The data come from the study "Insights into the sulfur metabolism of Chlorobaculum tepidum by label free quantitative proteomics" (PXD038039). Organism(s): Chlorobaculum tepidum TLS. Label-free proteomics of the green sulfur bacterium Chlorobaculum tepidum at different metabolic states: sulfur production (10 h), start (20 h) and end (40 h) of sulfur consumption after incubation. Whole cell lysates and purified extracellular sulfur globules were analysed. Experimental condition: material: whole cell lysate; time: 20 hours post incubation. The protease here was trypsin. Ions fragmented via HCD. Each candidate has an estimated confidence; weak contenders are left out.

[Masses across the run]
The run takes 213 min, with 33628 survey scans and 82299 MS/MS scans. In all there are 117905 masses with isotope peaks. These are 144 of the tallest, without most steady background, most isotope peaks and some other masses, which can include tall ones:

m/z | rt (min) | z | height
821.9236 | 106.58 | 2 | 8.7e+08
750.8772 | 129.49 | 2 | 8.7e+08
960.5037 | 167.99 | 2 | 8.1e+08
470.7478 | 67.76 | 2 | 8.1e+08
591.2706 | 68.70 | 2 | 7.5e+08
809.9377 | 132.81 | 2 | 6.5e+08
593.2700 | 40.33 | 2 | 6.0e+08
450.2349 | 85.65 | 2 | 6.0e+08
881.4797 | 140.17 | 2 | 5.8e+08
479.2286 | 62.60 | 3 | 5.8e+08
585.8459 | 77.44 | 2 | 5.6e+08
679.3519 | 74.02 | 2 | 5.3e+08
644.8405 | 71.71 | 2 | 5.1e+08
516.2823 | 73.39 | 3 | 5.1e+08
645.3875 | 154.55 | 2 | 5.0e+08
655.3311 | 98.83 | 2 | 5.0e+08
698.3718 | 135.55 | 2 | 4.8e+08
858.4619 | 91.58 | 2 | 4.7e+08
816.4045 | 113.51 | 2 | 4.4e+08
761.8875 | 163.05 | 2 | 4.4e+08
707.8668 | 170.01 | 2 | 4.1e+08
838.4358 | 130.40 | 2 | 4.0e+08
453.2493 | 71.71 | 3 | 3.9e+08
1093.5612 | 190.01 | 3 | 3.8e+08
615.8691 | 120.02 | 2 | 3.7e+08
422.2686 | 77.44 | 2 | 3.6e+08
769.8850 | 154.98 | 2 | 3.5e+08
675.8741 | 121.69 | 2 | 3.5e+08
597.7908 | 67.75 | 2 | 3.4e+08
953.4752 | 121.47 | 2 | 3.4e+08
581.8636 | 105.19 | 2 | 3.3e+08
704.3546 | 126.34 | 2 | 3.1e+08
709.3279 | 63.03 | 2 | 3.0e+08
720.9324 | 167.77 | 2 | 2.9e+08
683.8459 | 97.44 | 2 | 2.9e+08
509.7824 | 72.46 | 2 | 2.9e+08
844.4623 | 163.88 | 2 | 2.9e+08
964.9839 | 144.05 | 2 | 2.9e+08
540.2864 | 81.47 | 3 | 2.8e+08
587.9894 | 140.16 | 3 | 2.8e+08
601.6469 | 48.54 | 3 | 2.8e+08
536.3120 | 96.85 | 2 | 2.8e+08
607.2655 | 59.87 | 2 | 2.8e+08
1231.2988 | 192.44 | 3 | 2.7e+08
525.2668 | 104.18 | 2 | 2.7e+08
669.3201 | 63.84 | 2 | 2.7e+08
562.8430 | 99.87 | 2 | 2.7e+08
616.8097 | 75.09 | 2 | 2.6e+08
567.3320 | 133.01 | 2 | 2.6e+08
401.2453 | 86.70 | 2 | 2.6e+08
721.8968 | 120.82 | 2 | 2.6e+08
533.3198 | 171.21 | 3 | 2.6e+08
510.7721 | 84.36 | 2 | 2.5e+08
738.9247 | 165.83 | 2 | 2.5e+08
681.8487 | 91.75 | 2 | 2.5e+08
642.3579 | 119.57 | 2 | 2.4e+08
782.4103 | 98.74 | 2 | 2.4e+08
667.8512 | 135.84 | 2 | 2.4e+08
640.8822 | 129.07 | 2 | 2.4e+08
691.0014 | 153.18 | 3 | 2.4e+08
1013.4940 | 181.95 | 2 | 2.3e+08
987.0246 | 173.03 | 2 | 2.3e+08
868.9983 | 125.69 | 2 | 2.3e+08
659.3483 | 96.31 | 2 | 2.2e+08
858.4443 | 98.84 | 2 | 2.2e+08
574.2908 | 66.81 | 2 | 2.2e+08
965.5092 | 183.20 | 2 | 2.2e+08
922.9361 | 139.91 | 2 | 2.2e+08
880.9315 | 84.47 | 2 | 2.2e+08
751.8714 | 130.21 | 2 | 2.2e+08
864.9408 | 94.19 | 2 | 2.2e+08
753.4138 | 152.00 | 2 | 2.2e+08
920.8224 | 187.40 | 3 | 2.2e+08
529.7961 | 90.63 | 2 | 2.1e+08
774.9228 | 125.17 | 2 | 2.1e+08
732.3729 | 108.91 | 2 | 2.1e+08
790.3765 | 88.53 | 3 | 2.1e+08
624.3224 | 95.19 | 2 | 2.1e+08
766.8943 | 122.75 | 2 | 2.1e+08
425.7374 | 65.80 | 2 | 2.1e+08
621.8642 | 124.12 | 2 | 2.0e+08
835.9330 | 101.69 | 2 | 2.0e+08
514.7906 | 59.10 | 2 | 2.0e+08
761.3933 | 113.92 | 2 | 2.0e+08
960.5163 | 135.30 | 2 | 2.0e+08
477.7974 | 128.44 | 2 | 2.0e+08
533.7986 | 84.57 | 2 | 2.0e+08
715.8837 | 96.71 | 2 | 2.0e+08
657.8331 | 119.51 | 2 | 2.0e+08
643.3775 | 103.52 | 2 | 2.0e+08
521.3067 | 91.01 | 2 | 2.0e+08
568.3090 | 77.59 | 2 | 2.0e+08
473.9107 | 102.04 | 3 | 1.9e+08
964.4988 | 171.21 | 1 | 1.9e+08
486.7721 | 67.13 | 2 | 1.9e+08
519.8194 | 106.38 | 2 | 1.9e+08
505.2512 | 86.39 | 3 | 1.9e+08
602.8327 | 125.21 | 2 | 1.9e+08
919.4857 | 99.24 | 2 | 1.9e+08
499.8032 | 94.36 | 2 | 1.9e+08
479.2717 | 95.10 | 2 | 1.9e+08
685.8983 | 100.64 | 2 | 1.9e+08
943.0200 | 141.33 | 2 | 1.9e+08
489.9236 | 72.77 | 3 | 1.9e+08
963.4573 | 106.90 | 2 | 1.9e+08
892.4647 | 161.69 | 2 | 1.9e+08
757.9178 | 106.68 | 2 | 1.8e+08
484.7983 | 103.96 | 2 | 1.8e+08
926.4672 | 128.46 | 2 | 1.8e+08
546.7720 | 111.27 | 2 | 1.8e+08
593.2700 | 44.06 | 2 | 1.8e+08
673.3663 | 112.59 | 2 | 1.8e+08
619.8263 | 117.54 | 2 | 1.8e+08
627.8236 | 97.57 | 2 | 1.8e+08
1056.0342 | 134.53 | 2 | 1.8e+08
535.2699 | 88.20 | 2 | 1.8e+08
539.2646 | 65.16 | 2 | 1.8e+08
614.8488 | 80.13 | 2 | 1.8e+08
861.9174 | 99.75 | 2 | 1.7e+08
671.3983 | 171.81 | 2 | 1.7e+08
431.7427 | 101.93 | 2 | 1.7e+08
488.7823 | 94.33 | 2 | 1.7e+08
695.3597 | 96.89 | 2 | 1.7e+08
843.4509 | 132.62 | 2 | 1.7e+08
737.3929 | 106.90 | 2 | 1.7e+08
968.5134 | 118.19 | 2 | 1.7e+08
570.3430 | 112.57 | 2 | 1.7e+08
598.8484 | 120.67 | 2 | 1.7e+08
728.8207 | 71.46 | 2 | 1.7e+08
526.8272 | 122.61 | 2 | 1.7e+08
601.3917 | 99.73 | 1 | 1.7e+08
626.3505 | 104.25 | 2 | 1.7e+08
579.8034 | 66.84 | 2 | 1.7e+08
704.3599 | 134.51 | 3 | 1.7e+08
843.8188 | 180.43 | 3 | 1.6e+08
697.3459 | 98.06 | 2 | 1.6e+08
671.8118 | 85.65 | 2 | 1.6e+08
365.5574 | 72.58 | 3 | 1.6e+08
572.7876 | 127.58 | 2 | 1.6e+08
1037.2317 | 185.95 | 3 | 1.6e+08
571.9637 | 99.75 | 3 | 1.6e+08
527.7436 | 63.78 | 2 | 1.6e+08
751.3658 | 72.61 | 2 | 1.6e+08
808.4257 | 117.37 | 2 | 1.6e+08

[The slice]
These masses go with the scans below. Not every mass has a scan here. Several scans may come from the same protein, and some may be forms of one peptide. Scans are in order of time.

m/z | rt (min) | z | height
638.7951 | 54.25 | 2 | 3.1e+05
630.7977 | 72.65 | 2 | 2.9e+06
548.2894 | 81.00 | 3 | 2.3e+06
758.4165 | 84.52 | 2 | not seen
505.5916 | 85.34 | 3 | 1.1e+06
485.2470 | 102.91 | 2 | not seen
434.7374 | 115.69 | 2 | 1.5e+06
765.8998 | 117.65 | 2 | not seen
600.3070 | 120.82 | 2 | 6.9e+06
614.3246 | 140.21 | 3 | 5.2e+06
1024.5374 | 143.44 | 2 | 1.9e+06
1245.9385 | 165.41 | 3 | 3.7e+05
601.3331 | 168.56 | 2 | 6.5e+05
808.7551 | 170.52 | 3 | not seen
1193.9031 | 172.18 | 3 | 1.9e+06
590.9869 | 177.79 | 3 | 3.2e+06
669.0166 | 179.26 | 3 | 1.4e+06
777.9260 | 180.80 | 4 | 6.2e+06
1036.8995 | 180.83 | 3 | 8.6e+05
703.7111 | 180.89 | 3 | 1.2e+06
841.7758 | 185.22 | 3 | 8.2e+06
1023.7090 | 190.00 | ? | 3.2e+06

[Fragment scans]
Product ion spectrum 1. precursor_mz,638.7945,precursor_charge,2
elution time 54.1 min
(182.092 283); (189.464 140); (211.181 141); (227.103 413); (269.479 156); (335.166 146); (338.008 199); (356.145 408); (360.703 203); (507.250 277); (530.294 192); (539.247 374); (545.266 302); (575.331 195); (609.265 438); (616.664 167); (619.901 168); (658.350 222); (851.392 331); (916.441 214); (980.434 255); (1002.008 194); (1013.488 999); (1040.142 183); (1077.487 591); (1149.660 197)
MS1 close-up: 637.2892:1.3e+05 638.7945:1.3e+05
Proposed sequence: QAPEEISEAM[+15.9949]R (90%)
Assignments:
  182.092 b2-H2O
  356.145 internal PEE
  507.250 y9-CH4SO++
  539.247 y9++
  545.266 y5-CH4SO
  609.265 y5
  658.350 y6-CH4SO
  851.392 y7
  916.441 y8-CH4SO
  980.434 y8
  1013.488 y9-CH4SO
  1077.487 y9

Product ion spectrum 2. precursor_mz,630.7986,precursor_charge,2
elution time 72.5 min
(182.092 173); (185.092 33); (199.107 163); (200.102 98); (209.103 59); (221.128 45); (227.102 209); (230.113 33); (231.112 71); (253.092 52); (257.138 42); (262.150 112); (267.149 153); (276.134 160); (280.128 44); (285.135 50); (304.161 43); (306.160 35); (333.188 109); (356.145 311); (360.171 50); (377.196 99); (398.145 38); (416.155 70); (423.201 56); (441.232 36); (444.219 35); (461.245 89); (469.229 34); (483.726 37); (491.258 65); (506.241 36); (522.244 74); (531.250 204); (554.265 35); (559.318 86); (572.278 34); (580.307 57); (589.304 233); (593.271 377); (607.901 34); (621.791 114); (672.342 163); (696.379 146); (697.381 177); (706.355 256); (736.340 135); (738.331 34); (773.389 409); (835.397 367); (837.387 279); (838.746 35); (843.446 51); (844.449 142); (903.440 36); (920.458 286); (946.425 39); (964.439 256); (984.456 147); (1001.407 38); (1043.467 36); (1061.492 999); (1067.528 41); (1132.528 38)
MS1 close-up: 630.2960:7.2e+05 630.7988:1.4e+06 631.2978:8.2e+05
Compared with scan 1, this peptide measures about 15.99 Da lighter. Shifted by that mass, divided by the ion's charge: that scan's y5 to 593.271, y7 to 835.397, y8 to 964.439, y9 to 1061.492, y9++ to 531.250.
Proposed sequence: QAPEEISEAMR (99%)
Assignments:
  182.092 b2-H2O
  199.107 internal PE-CO
  200.102 b2
  227.102 internal PE
  280.128 b3-NH3
  306.160 y2
  356.145 internal PEE
  360.171 y3-NH3
  377.196 y3
  469.229 internal PEEI
  506.241 y4
  522.244 y9-H2O++
  531.250 y9++
  593.271 y5
  621.791 precursor-H2O++
  706.355 y6
  738.331 b7-NH3
  835.397 y7
  946.425 y8-H2O
  964.439 y8
  1061.492 y9
  1132.528 y10
Likely also present: GAFFTM[+15.9949]QQASR (2+), giving y2 262.150, b3 276.134, y3 333.188, b4 423.201, y4 461.245, y5 589.304, y6 736.340, y7 837.387, y8 984.456

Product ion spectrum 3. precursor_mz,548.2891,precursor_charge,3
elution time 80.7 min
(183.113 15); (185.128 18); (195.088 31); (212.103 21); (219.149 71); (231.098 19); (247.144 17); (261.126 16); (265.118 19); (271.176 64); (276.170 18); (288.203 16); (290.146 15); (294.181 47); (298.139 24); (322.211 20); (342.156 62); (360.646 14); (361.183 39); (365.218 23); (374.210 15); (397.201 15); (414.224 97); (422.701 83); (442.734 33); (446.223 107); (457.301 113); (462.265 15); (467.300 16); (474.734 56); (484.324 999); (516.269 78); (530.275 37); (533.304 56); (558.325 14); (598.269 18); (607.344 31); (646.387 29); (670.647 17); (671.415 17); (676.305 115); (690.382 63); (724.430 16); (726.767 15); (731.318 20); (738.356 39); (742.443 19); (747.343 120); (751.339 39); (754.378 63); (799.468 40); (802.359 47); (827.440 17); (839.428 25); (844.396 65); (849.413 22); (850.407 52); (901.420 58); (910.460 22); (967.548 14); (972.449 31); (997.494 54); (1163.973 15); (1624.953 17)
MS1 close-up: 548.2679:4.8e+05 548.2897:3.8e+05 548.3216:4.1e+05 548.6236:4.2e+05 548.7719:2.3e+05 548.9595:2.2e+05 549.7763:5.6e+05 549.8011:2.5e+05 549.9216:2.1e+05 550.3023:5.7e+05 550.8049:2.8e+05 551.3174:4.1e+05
Proposed sequence: KKTEIAAGPAEWADR (99%)
Assignments:
  290.146 y2
  361.183 y3
  422.701 y7++
  671.415 b6
  676.305 y5
  724.430 b7-H2O
  742.443 b7
  747.343 y6
  799.468 b8
  844.396 y7
  901.420 y8
  972.449 y9
Likely also present: FGHM[+15.9949]IEAFK (2+), giving y2 294.181, b3 342.156, y3 365.218, y5 607.344, b6 731.318, y6 754.378, b7 802.359

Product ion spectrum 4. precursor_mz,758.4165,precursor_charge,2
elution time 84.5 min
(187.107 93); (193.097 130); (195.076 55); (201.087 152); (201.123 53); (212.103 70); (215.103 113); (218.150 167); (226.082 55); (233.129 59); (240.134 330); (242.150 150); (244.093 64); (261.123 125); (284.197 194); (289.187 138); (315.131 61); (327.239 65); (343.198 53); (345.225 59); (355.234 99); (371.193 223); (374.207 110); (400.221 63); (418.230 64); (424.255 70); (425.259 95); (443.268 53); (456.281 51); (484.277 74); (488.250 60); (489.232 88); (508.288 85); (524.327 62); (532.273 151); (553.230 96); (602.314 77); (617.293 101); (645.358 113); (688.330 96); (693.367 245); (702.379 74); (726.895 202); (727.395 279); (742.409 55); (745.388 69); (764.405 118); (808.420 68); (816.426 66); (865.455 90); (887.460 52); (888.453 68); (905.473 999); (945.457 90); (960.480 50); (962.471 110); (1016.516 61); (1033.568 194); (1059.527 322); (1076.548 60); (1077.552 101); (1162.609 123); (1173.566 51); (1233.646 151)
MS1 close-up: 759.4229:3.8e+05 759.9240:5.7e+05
Proposed sequence: none found
A peptide near this m/z would explain some peaks: IGIAEKPYLNEAAK (2+), giving y2 218.150, b3 284.197, y3 289.187, b4 355.234, y4 418.230, b5 484.277, y5 532.273, y6 645.358, y7 808.420, y8 905.473, y9 1033.568, y10 1162.609, y11 1233.646

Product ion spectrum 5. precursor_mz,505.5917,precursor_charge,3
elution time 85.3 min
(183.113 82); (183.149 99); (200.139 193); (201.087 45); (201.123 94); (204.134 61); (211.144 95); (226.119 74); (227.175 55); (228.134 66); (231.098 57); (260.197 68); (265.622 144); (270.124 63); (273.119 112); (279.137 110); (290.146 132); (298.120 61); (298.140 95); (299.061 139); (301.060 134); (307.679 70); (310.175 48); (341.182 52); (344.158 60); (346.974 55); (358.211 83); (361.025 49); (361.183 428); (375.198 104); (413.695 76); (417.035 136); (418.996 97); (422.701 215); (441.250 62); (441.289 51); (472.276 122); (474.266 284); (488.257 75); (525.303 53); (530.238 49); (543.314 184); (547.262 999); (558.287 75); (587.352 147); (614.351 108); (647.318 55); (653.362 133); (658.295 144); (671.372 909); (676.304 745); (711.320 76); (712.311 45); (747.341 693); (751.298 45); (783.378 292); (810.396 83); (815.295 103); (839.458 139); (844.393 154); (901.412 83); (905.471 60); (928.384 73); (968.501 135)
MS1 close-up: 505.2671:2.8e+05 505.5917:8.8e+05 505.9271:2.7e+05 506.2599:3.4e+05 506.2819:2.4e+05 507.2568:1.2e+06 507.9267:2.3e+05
Relative to scan 3, the neutral mass is about 128.09 Da lighter. The peaks in common include scan 3's y2, y3, y5, y6, y7, y7++ and y8. Moved by the same mass: scan 3's b6 to 543.314 (b5 here), b7 to 614.351 (b6 here), b8 to 671.372 (b7 here).
Proposed sequence: KTEIAAGPAEWADR (99%)
Assignments:
  201.087 internal AE
  226.119 internal AGP
  231.098 internal TE
  265.622 y4-NH3++
  273.119 y2-NH3
  290.146 y2
  298.140 internal PAE
  307.679 b6++
  341.182 b3-H2O
  344.158 y3-NH3
  361.183 y3
  413.695 y7-H2O++
  422.701 y7++
  472.276 b4
  525.303 b5-H2O
  530.238 y4-NH3
  543.314 b5
  547.262 y4
  614.351 b6
  653.362 b7-H2O
  658.295 y5-H2O
  671.372 b7
  676.304 y5
  747.341 y6
  839.458 b9
  844.393 y7
  901.412 y8
  968.501 b10

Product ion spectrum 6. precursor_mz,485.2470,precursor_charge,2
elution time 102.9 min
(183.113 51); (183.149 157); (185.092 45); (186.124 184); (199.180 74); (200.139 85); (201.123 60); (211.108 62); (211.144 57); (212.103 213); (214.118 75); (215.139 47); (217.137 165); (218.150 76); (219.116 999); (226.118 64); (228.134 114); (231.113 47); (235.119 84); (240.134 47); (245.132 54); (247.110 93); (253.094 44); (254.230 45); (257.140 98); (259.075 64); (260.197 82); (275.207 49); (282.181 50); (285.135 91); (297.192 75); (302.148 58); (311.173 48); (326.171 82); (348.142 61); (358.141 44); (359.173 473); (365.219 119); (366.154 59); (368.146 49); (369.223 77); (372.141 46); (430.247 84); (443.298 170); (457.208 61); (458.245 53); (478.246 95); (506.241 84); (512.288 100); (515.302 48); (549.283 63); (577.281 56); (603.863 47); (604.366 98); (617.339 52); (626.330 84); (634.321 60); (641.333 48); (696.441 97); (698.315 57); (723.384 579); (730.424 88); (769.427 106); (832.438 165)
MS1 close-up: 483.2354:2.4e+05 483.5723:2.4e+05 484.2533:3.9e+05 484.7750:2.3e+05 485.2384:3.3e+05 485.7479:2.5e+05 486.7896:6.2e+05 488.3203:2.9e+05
Proposed sequence: M[+15.9949]VPNFFAK (99%)
Assignments:
  183.113 b2-CH4SO
  200.139 y2-H2O
  201.123 y2-NH3
  218.150 y2
  219.116 a2
  247.110 b2
  311.173 internal VPN
  359.173 internal PNF
  365.219 y3
  506.241 internal PNFF
  512.288 y4
  577.281 internal PNFFA
  626.330 y5
  723.384 y6

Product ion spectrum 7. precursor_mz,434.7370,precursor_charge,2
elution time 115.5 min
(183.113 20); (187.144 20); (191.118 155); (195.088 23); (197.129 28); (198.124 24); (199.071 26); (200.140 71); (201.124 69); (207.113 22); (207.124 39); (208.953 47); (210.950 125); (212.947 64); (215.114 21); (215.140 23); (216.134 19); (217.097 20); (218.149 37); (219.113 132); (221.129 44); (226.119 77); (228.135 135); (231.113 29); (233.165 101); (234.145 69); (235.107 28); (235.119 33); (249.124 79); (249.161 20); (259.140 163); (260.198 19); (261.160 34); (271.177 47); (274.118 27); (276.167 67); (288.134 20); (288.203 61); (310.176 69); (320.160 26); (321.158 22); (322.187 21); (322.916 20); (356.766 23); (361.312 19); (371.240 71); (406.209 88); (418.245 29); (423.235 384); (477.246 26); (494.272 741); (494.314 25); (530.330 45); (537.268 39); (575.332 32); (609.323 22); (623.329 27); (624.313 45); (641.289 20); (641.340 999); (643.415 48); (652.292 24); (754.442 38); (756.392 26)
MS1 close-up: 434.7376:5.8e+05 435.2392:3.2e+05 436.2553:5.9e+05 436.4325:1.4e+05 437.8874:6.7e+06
Proposed sequence: GGIFAFTR (99%)
Assignments:
  191.118 internal FA-CO
  200.140 a3
  219.113 internal FA
  221.129 internal FT-CO
  228.135 b3
  231.113 internal FT-H2O
  233.165 internal IF-CO
  249.124 internal FT
  259.140 y2-NH3
  261.160 internal IF
  276.167 y2
  320.160 internal AFT
  406.209 y3-NH3
  423.235 y3
  477.246 y4-NH3
  494.272 y4
  623.329 y5-H2O
  624.313 y5-NH3
  641.340 y5

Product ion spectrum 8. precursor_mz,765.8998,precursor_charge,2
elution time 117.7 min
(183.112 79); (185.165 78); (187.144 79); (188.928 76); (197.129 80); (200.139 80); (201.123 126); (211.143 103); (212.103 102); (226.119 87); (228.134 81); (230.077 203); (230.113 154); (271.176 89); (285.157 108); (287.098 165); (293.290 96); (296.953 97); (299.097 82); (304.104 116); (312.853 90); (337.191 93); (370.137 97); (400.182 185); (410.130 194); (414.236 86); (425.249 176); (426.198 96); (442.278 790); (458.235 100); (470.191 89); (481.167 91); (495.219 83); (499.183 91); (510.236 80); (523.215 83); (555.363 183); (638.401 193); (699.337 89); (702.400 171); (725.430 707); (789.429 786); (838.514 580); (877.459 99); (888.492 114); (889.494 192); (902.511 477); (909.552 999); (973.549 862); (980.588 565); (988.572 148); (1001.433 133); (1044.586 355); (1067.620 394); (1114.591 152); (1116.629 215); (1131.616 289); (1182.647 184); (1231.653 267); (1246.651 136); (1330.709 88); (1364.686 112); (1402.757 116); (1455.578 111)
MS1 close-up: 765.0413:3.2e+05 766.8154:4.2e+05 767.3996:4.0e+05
Proposed sequence: LGNDSAALSM[+15.9949]LPGIR (99%)
Assignments:
  212.103 internal SAA-H2O
  230.113 internal SAA
  271.176 y2-NH3
  285.157 b3
  287.098 internal GND
  400.182 b4
  425.249 y4-NH3
  442.278 y4
  470.191 b5-NH3
  555.363 y5
  638.401 y6-CH4SO
  702.400 y6
  725.430 y7-CH4SO
  789.429 y7
  838.514 y8-CH4SO
  902.511 y8
  909.552 y9-CH4SO
  973.549 y9
  980.588 y10-CH4SO
  1044.586 y10
  1067.620 y11-CH4SO
  1114.591 y11-NH3
  1131.616 y11
  1182.647 y12-CH4SO
  1246.651 y12

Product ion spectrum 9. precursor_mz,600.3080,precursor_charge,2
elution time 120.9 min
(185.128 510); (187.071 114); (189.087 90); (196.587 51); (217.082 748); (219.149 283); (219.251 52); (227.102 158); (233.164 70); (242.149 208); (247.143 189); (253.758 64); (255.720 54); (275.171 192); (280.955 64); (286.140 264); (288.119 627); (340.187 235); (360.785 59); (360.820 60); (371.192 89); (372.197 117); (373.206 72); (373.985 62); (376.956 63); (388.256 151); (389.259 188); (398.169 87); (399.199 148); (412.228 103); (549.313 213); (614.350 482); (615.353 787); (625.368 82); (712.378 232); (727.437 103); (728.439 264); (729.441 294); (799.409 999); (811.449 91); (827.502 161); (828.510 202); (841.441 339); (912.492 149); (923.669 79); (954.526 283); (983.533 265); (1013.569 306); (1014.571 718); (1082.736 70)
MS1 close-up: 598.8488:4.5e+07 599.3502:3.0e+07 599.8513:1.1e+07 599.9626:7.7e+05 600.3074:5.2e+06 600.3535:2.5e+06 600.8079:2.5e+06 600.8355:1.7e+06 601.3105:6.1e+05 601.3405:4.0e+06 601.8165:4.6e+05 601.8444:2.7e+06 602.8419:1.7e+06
Proposed sequence: TDAISYFINR (99%)
Assignments:
  189.087 a2
  217.082 b2
  288.119 b3
  398.169 internal SYF
  549.313 y4
  712.378 y5
  799.409 y6
  912.492 y7
  983.533 y8
Likely also present: AIGEVLPELAGK (2+), giving b2 185.128, b3 242.149, y3 275.171, b4 371.192, y4 388.256, y6 614.350, y7 727.437

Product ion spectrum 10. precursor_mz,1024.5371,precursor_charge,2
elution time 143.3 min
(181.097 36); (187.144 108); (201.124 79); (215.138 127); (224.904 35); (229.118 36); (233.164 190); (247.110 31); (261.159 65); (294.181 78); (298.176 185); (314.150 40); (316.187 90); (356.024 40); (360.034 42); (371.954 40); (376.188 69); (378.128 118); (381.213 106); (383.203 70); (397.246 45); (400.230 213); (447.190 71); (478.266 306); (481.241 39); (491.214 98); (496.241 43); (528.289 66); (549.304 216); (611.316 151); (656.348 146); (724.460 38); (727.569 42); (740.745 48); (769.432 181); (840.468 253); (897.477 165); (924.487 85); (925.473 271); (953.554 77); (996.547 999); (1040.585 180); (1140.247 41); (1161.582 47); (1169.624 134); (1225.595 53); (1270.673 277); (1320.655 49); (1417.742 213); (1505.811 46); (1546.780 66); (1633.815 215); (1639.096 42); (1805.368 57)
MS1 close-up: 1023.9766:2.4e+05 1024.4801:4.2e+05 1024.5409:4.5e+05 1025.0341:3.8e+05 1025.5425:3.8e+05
Proposed sequence: TLTVSEFTESLAIQQPQR (99%)
Assignments:
  187.144 a2
  201.124 internal TV
  215.138 b2
  298.176 b3-H2O
  316.187 b3
  383.203 y3-NH3
  397.246 b4-H2O
  400.230 y3
  528.289 y4
  656.348 y5
  769.432 y6
  840.468 y7
  953.554 y8
  1040.585 y9
  1169.624 y10
  1270.673 y11
  1417.742 y12
  1546.780 y13
  1633.815 y14

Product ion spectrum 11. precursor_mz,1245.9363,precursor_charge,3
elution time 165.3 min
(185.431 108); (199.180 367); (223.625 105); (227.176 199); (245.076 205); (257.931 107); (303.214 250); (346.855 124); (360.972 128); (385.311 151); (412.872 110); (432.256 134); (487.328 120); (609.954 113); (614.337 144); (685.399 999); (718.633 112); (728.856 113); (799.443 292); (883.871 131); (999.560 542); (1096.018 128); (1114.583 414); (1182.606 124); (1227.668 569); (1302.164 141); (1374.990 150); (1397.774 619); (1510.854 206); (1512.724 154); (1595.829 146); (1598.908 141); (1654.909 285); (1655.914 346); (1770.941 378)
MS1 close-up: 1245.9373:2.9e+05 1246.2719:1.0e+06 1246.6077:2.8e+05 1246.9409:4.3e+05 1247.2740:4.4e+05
Proposed sequence: LIDENGAEYETSSNAWSVDGSIGILDSLNPGVEKR (90%)
Assignments:
  199.180 a2
  227.176 b2
  245.076 internal DE
  303.214 y2
  432.256 y3
  614.337 y11++
  685.399 y6
  799.443 y7
  999.560 y9
  1114.583 y10
  1227.668 y11
  1397.774 y13
  1510.854 y14
  1654.909 y16
  1655.914 y16 M+1

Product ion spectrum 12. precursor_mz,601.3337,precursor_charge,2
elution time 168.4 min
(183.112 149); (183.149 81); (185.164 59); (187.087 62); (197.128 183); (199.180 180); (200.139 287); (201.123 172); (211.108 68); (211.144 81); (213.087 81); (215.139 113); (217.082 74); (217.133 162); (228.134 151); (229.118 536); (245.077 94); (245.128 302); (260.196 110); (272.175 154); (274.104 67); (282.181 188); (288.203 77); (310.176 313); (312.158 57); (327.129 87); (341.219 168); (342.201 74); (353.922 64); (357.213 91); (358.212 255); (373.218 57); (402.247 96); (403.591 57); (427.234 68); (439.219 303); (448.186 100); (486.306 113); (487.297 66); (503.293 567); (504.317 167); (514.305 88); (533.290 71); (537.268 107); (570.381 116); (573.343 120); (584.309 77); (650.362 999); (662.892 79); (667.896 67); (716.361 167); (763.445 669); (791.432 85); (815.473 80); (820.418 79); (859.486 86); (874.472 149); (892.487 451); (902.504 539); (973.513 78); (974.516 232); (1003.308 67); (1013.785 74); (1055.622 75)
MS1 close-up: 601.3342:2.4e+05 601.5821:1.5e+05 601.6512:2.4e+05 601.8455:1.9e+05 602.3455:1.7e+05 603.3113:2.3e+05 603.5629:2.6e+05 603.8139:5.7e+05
Proposed sequence: [-17.0265]-QVVELFTNIR (99%)
Assignments:
  183.112 a2
  200.139 internal NI-CO
  201.123 internal VE-CO
  211.108 b2
  228.134 internal NI
  229.118 internal VE
  282.181 a3
  288.203 y2
  310.176 b3
  342.201 internal VEL
  373.218 y6-H2O++
  402.247 y3
  439.219 b4
  503.293 y4
  650.362 y5
  763.445 y6
  874.472 y7-H2O
  892.487 y7

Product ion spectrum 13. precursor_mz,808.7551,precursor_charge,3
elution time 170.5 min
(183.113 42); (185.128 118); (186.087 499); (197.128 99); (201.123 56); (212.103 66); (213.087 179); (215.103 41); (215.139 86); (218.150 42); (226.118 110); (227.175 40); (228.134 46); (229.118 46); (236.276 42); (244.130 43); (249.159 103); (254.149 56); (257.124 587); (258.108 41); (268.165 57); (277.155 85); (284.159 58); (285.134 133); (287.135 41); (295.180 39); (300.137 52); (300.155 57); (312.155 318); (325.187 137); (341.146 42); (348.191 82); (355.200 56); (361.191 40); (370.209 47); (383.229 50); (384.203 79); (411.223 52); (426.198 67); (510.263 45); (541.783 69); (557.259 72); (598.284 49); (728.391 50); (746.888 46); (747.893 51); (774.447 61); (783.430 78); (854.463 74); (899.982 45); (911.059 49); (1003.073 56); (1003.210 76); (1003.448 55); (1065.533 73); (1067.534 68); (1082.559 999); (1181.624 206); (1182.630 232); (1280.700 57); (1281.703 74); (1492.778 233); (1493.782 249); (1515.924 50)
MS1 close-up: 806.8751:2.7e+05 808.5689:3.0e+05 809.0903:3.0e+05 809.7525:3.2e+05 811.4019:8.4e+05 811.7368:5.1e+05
Proposed sequence: GQAIYLTANPDVVPMALLHNMR (90%)
Assignments:
  185.128 internal AI
  186.087 b2
  197.128 internal VP
  212.103 internal NP
  213.087 internal PD
  215.103 internal DV
  215.139 internal LT
  227.175 internal LL
  249.159 internal IY-CO
  257.124 b3
  277.155 internal IY
  287.135 internal TAN
  300.137 internal PMA
  312.155 internal PDV
  348.191 internal AIY
  370.209 b4
  411.223 internal PDVV
  426.198 internal NPDV
  541.783 y9++
  557.259 y4
  746.888 y13++
  783.430 y6
  854.463 y7
  1065.533 y9-NH3
  1082.559 y9
  1181.624 y10
  1182.630 y10 M+1
  1280.700 y11
  1281.703 y11 M+1
  1492.778 y13
  1493.782 y13 M+1

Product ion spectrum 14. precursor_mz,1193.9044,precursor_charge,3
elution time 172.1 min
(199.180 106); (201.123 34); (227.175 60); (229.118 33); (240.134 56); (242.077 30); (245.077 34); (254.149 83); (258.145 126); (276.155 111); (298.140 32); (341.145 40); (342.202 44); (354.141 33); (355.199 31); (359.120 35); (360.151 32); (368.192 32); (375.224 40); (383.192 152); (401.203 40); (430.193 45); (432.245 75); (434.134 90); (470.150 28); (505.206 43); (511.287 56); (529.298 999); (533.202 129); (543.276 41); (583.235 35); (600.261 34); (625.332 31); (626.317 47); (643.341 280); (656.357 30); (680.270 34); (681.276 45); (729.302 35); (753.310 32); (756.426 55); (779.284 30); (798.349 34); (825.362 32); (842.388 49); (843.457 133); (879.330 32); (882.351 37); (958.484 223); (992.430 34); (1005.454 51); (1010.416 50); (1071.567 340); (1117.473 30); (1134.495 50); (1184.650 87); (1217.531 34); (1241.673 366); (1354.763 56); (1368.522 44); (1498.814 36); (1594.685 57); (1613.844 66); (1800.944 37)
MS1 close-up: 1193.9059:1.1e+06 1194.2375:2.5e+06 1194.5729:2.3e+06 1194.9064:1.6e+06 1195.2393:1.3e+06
Compared with scan 11, the neutral mass is about 156.10 Da lighter. The peaks in common include scan 11's b2. Moved by the same mass: that scan's y3 to 276.155 (y2 here), y6 to 529.298 (y5 here), y7 to 643.341 (y6 here), y9 to 843.457 (y8 here), y10 to 958.484 (y9 here).
Proposed sequence: LIDENGAEYETSSNAWSVDGSIGILDSLNPGVEK (99%)
Assignments:
  199.180 a2
  201.123 internal SI
  227.175 b2
  229.118 internal ID
  245.077 internal DE
  254.149 internal PGV
  258.145 y2-H2O
  276.155 y2
  342.202 b3
  359.120 internal DEN
  360.151 internal SSNA
  368.192 internal NPGV
  375.224 y3
  383.192 internal PGVE
  430.193 internal DSLN
  432.245 y4
  511.287 y5-H2O
  529.298 y5
  625.332 y6-H2O
  626.317 y6-NH3
  643.341 y6
  756.426 y7
  825.362 b8-NH3
  842.388 b8
  843.457 y8
  958.484 y9
  1005.454 b9
  1071.567 y10
  1117.473 b10-NH3
  1134.495 b10
  1184.650 y11
  1217.531 b11-H2O
  1241.673 y12
  1354.763 y13
  1498.814 y15
  1594.685 b15
  1613.844 y16

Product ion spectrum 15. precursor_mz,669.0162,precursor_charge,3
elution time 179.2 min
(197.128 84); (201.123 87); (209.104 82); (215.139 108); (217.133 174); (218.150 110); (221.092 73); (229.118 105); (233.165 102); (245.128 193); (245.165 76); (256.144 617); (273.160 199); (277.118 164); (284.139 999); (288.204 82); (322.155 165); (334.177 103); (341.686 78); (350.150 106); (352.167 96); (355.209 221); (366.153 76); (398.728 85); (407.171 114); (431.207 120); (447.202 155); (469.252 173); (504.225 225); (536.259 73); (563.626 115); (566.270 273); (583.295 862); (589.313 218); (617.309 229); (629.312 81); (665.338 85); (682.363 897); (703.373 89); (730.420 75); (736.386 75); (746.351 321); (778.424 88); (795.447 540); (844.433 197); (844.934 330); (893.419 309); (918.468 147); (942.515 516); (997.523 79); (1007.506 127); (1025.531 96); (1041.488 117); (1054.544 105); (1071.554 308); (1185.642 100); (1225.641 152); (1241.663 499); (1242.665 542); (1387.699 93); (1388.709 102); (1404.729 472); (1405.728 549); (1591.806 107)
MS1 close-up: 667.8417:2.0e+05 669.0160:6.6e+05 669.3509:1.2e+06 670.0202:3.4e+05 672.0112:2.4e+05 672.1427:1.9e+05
Proposed sequence: AVFPWYGLEFLVNNHAK (99%)
Assignments:
  201.123 y2-NH3
  209.104 internal HA
  217.133 internal FP-CO
  218.150 y2
  221.092 internal YG
  245.128 internal FP
  256.144 internal PW-CO
  277.118 internal EF
  284.139 internal PW
  322.155 internal WY-CO
  334.177 internal YGL
  341.686 y6++
  350.150 internal WY
  355.209 y3
  366.153 internal NNH
  407.171 internal WYG
  431.207 internal FPW
  447.202 internal PWY
  469.252 y4
  504.225 internal PWYG
  566.270 y5-NH3
  583.295 y5
  617.309 internal PWYGL
  665.338 y6-NH3
  682.363 y6
  746.351 internal PWYGLE
  778.424 y7-NH3
  795.447 y7
  844.433 y14++
  844.934 y14++ M+1
  942.515 y8
  1071.554 y9
  1241.663 y11
  1242.665 y11 M+1
  1387.699 y12-NH3
  1388.709 y12-NH3 M+1
  1404.729 y12
  1405.728 y12 M+1

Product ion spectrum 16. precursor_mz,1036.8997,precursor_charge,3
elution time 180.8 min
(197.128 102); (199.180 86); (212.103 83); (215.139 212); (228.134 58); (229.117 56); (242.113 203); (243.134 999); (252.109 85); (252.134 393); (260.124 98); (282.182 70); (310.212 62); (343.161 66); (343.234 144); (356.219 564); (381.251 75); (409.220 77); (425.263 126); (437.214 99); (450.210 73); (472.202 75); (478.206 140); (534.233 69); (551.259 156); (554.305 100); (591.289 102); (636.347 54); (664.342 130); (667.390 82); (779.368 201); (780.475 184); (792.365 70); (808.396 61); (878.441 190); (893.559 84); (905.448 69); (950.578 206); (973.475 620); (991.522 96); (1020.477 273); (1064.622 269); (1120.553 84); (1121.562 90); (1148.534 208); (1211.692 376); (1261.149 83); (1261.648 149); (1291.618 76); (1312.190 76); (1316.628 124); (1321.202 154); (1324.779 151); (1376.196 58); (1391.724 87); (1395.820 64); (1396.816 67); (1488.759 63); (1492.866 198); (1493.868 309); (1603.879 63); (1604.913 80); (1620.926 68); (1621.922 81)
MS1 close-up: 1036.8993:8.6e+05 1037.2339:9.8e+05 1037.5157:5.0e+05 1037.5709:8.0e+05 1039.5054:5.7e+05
Proposed sequence: LELIPDAGHLSNLDQPAIFNGILLEHLR (99%)
Assignments:
  215.139 a2
  228.134 internal NL
  229.117 internal LD
  243.134 b2
  282.182 internal PAI
  343.161 internal NLD
  356.219 b3
  425.263 y3
  478.206 internal PDAGH
  554.305 y4
  591.289 internal PDAGHL
  667.390 y5
  780.475 y6
  893.559 y7
  950.578 y8
  1064.622 y9
  1211.692 y10
  1312.190 y24-NH3++
  1324.779 y11
  1395.820 y12
  1396.816 y12 M+1
  1488.759 b14
  1492.866 y13
  1493.868 y13 M+1
  1620.926 y14
  1621.922 y14 M+1

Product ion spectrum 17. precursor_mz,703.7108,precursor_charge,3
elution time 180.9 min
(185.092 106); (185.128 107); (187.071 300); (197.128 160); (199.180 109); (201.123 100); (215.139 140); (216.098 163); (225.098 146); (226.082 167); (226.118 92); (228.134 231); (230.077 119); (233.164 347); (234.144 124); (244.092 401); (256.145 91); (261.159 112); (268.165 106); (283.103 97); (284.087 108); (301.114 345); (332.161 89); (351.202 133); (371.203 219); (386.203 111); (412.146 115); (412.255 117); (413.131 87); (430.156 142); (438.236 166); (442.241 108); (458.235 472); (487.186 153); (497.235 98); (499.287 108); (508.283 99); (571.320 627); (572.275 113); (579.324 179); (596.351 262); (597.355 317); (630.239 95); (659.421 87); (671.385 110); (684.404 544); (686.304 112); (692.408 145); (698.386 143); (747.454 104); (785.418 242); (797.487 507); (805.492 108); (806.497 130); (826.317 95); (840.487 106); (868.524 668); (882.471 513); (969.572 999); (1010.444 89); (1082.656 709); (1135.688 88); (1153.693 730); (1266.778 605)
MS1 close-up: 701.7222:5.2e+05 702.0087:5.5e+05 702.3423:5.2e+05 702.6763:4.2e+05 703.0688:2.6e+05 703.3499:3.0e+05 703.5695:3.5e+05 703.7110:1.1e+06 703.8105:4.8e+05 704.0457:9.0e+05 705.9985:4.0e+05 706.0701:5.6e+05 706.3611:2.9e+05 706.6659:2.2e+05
Proposed sequence: ADNEGEGGILALTALIISHSK (99%)
Assignments:
  185.128 internal LA
  187.071 b2
  197.128 internal LT-H2O
  201.123 internal IS
  215.139 internal LT
  216.098 internal NE-CO
  225.098 internal SH
  226.082 internal NE-H2O
  228.134 internal GGI
  230.077 internal DN
  234.144 y2
  244.092 internal NE
  283.103 b3-H2O
  284.087 b3-NH3
  301.114 b3
  371.203 y3
  412.146 b4-H2O
  413.131 b4-NH3
  430.156 b4
  458.235 y4
  571.320 y5
  684.404 y6
  747.454 y15++
  797.487 y7
  826.317 b9-NH3
  840.487 y17++
  868.524 y8
  969.572 y9
  1010.444 b11-NH3
  1082.656 y10
  1135.688 y11-H2O
  1153.693 y11
  1266.778 y12

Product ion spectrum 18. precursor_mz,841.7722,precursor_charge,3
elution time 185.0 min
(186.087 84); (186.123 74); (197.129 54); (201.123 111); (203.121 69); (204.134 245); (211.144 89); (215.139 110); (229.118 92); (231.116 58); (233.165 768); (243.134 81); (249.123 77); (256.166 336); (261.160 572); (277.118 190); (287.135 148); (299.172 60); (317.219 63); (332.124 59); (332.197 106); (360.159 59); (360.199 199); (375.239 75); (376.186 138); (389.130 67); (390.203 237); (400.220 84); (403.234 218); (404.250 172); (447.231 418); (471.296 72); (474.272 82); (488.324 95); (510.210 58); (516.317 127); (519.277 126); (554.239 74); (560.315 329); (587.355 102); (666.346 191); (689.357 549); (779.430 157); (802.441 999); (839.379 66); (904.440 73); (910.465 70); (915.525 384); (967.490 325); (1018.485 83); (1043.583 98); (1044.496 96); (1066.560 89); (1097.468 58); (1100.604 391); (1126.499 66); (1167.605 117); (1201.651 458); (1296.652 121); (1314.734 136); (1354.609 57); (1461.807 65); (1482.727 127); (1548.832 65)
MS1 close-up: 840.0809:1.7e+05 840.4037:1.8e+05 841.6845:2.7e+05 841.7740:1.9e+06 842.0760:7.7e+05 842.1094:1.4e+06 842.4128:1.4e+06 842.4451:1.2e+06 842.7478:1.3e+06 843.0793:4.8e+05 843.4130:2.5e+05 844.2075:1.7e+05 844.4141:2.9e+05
Proposed sequence: AALFLASDDASFITGQILEISGGAR (99%)
Assignments:
  186.087 internal GQ
  197.129 internal IT-H2O
  201.123 internal IS
  215.139 internal IT
  243.134 internal LE
  256.166 b3
  287.135 internal TGQ
  299.172 internal GQI
  332.197 internal ALF
  360.199 y4
  375.239 a4
  389.130 internal ASDD
  400.220 internal ITGQ
  403.234 b4
  447.231 y5
  488.324 a5
  516.317 b5
  560.315 y6
  587.355 b6
  689.357 y7
  802.441 y8
  904.440 b9
  915.525 y9
  1043.583 y10
  1044.496 b11-H2O
  1100.604 y11
  1201.651 y12
  1314.734 y13
  1461.807 y14
  1548.832 y15
Likely also present: IFEVMVEGHWETVGMLFDSLGK (3+), giving y2 204.134, b2 261.160, y3 317.219, b3 390.203, y4 404.250, y5 519.277, y6 666.346, y7 779.430, y8 910.465, y9 967.490, y10 1066.560, y11 1167.605, y12 1296.652, y13 1482.727

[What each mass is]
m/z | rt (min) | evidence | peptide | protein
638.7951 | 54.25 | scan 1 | QAPEEISEAM[+15.9949]R | 3-oxoadipate enol-lactonase, putative (Q8KB81)
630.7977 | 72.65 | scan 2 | QAPEEISEAMR | 3-oxoadipate enol-lactonase, putative (Q8KB81)
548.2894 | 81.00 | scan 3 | KKTEIAAGPAEWADR | Uncharacterized protein (Q8KDL2)
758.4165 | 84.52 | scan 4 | not assigned | -
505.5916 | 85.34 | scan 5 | KTEIAAGPAEWADR | Uncharacterized protein (Q8KDL2)
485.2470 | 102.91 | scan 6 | M[+15.9949]VPNFFAK | 3-oxoadipate enol-lactonase, putative (Q8KB81)
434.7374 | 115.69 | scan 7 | GGIFAFTR | hdhA
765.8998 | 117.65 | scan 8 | LGNDSAALSM[+15.9949]LPGIR | Uncharacterized protein (Q8KDL2)
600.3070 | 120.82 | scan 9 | TDAISYFINR | kup
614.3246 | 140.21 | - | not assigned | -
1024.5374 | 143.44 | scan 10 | TLTVSEFTESLAIQQPQR | kup
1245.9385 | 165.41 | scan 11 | LIDENGAEYETSSNAWSVDGSIGILDSLNPGVEKR | DUF4352 domain-containing protein (Q8KB32)
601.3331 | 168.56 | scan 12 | [-17.0265]-QVVELFTNIR | hdhA
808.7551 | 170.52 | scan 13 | GQAIYLTANPDVVPMALLHNMR | kup
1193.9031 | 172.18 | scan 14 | LIDENGAEYETSSNAWSVDGSIGILDSLNPGVEK | DUF4352 domain-containing protein (Q8KB32)
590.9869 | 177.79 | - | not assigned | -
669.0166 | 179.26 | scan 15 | AVFPWYGLEFLVNNHAK | kup
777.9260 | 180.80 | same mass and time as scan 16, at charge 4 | LELIPDAGHLSNLDQPAIFNGILLEHLR | 3-oxoadipate enol-lactonase, putative (Q8KB81)
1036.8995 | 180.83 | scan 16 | LELIPDAGHLSNLDQPAIFNGILLEHLR | 3-oxoadipate enol-lactonase, putative (Q8KB81)
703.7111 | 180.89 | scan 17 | ADNEGEGGILALTALIISHSK | kup
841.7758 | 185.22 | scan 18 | AALFLASDDASFITGQILEISGGAR | hdhA
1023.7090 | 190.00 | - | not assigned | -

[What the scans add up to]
- Scans 1, 2, 6 and 16: 3 peptides of 3-oxoadipate enol-lactonase, putative (CT1908, Q8KB81). These scans cover residues 143-150, 170-180 and 227-254 of its 256 residues.
- Scans 3, 5 and 8: 3 peptides of Uncharacterized protein (CT1035, Q8KDL2). These scans cover residues 124-138 and 193-207 of its 219 residues.
- Scans 7, 12 and 18: 3 peptides of 7-alpha-hydroxysteroid dehydrogenase (hdhA, Q8KDX4). These scans cover residues 68-77, 160-167 and 227-251 of its 252 residues.
- Scans 9, 10, 13, 15 and 17: 5 peptides of Probable potassium transport system protein Kup (kup, Q8KAT2). These scans cover residues 64-84, 188-204, 446-463, 466-487 and 555-564 of its 613 residues.
- Scans 11 and 14: 2 peptides of DUF4352 domain-containing protein (CT1966, Q8KB32). These scans cover residues 102-136 of its 170 residues.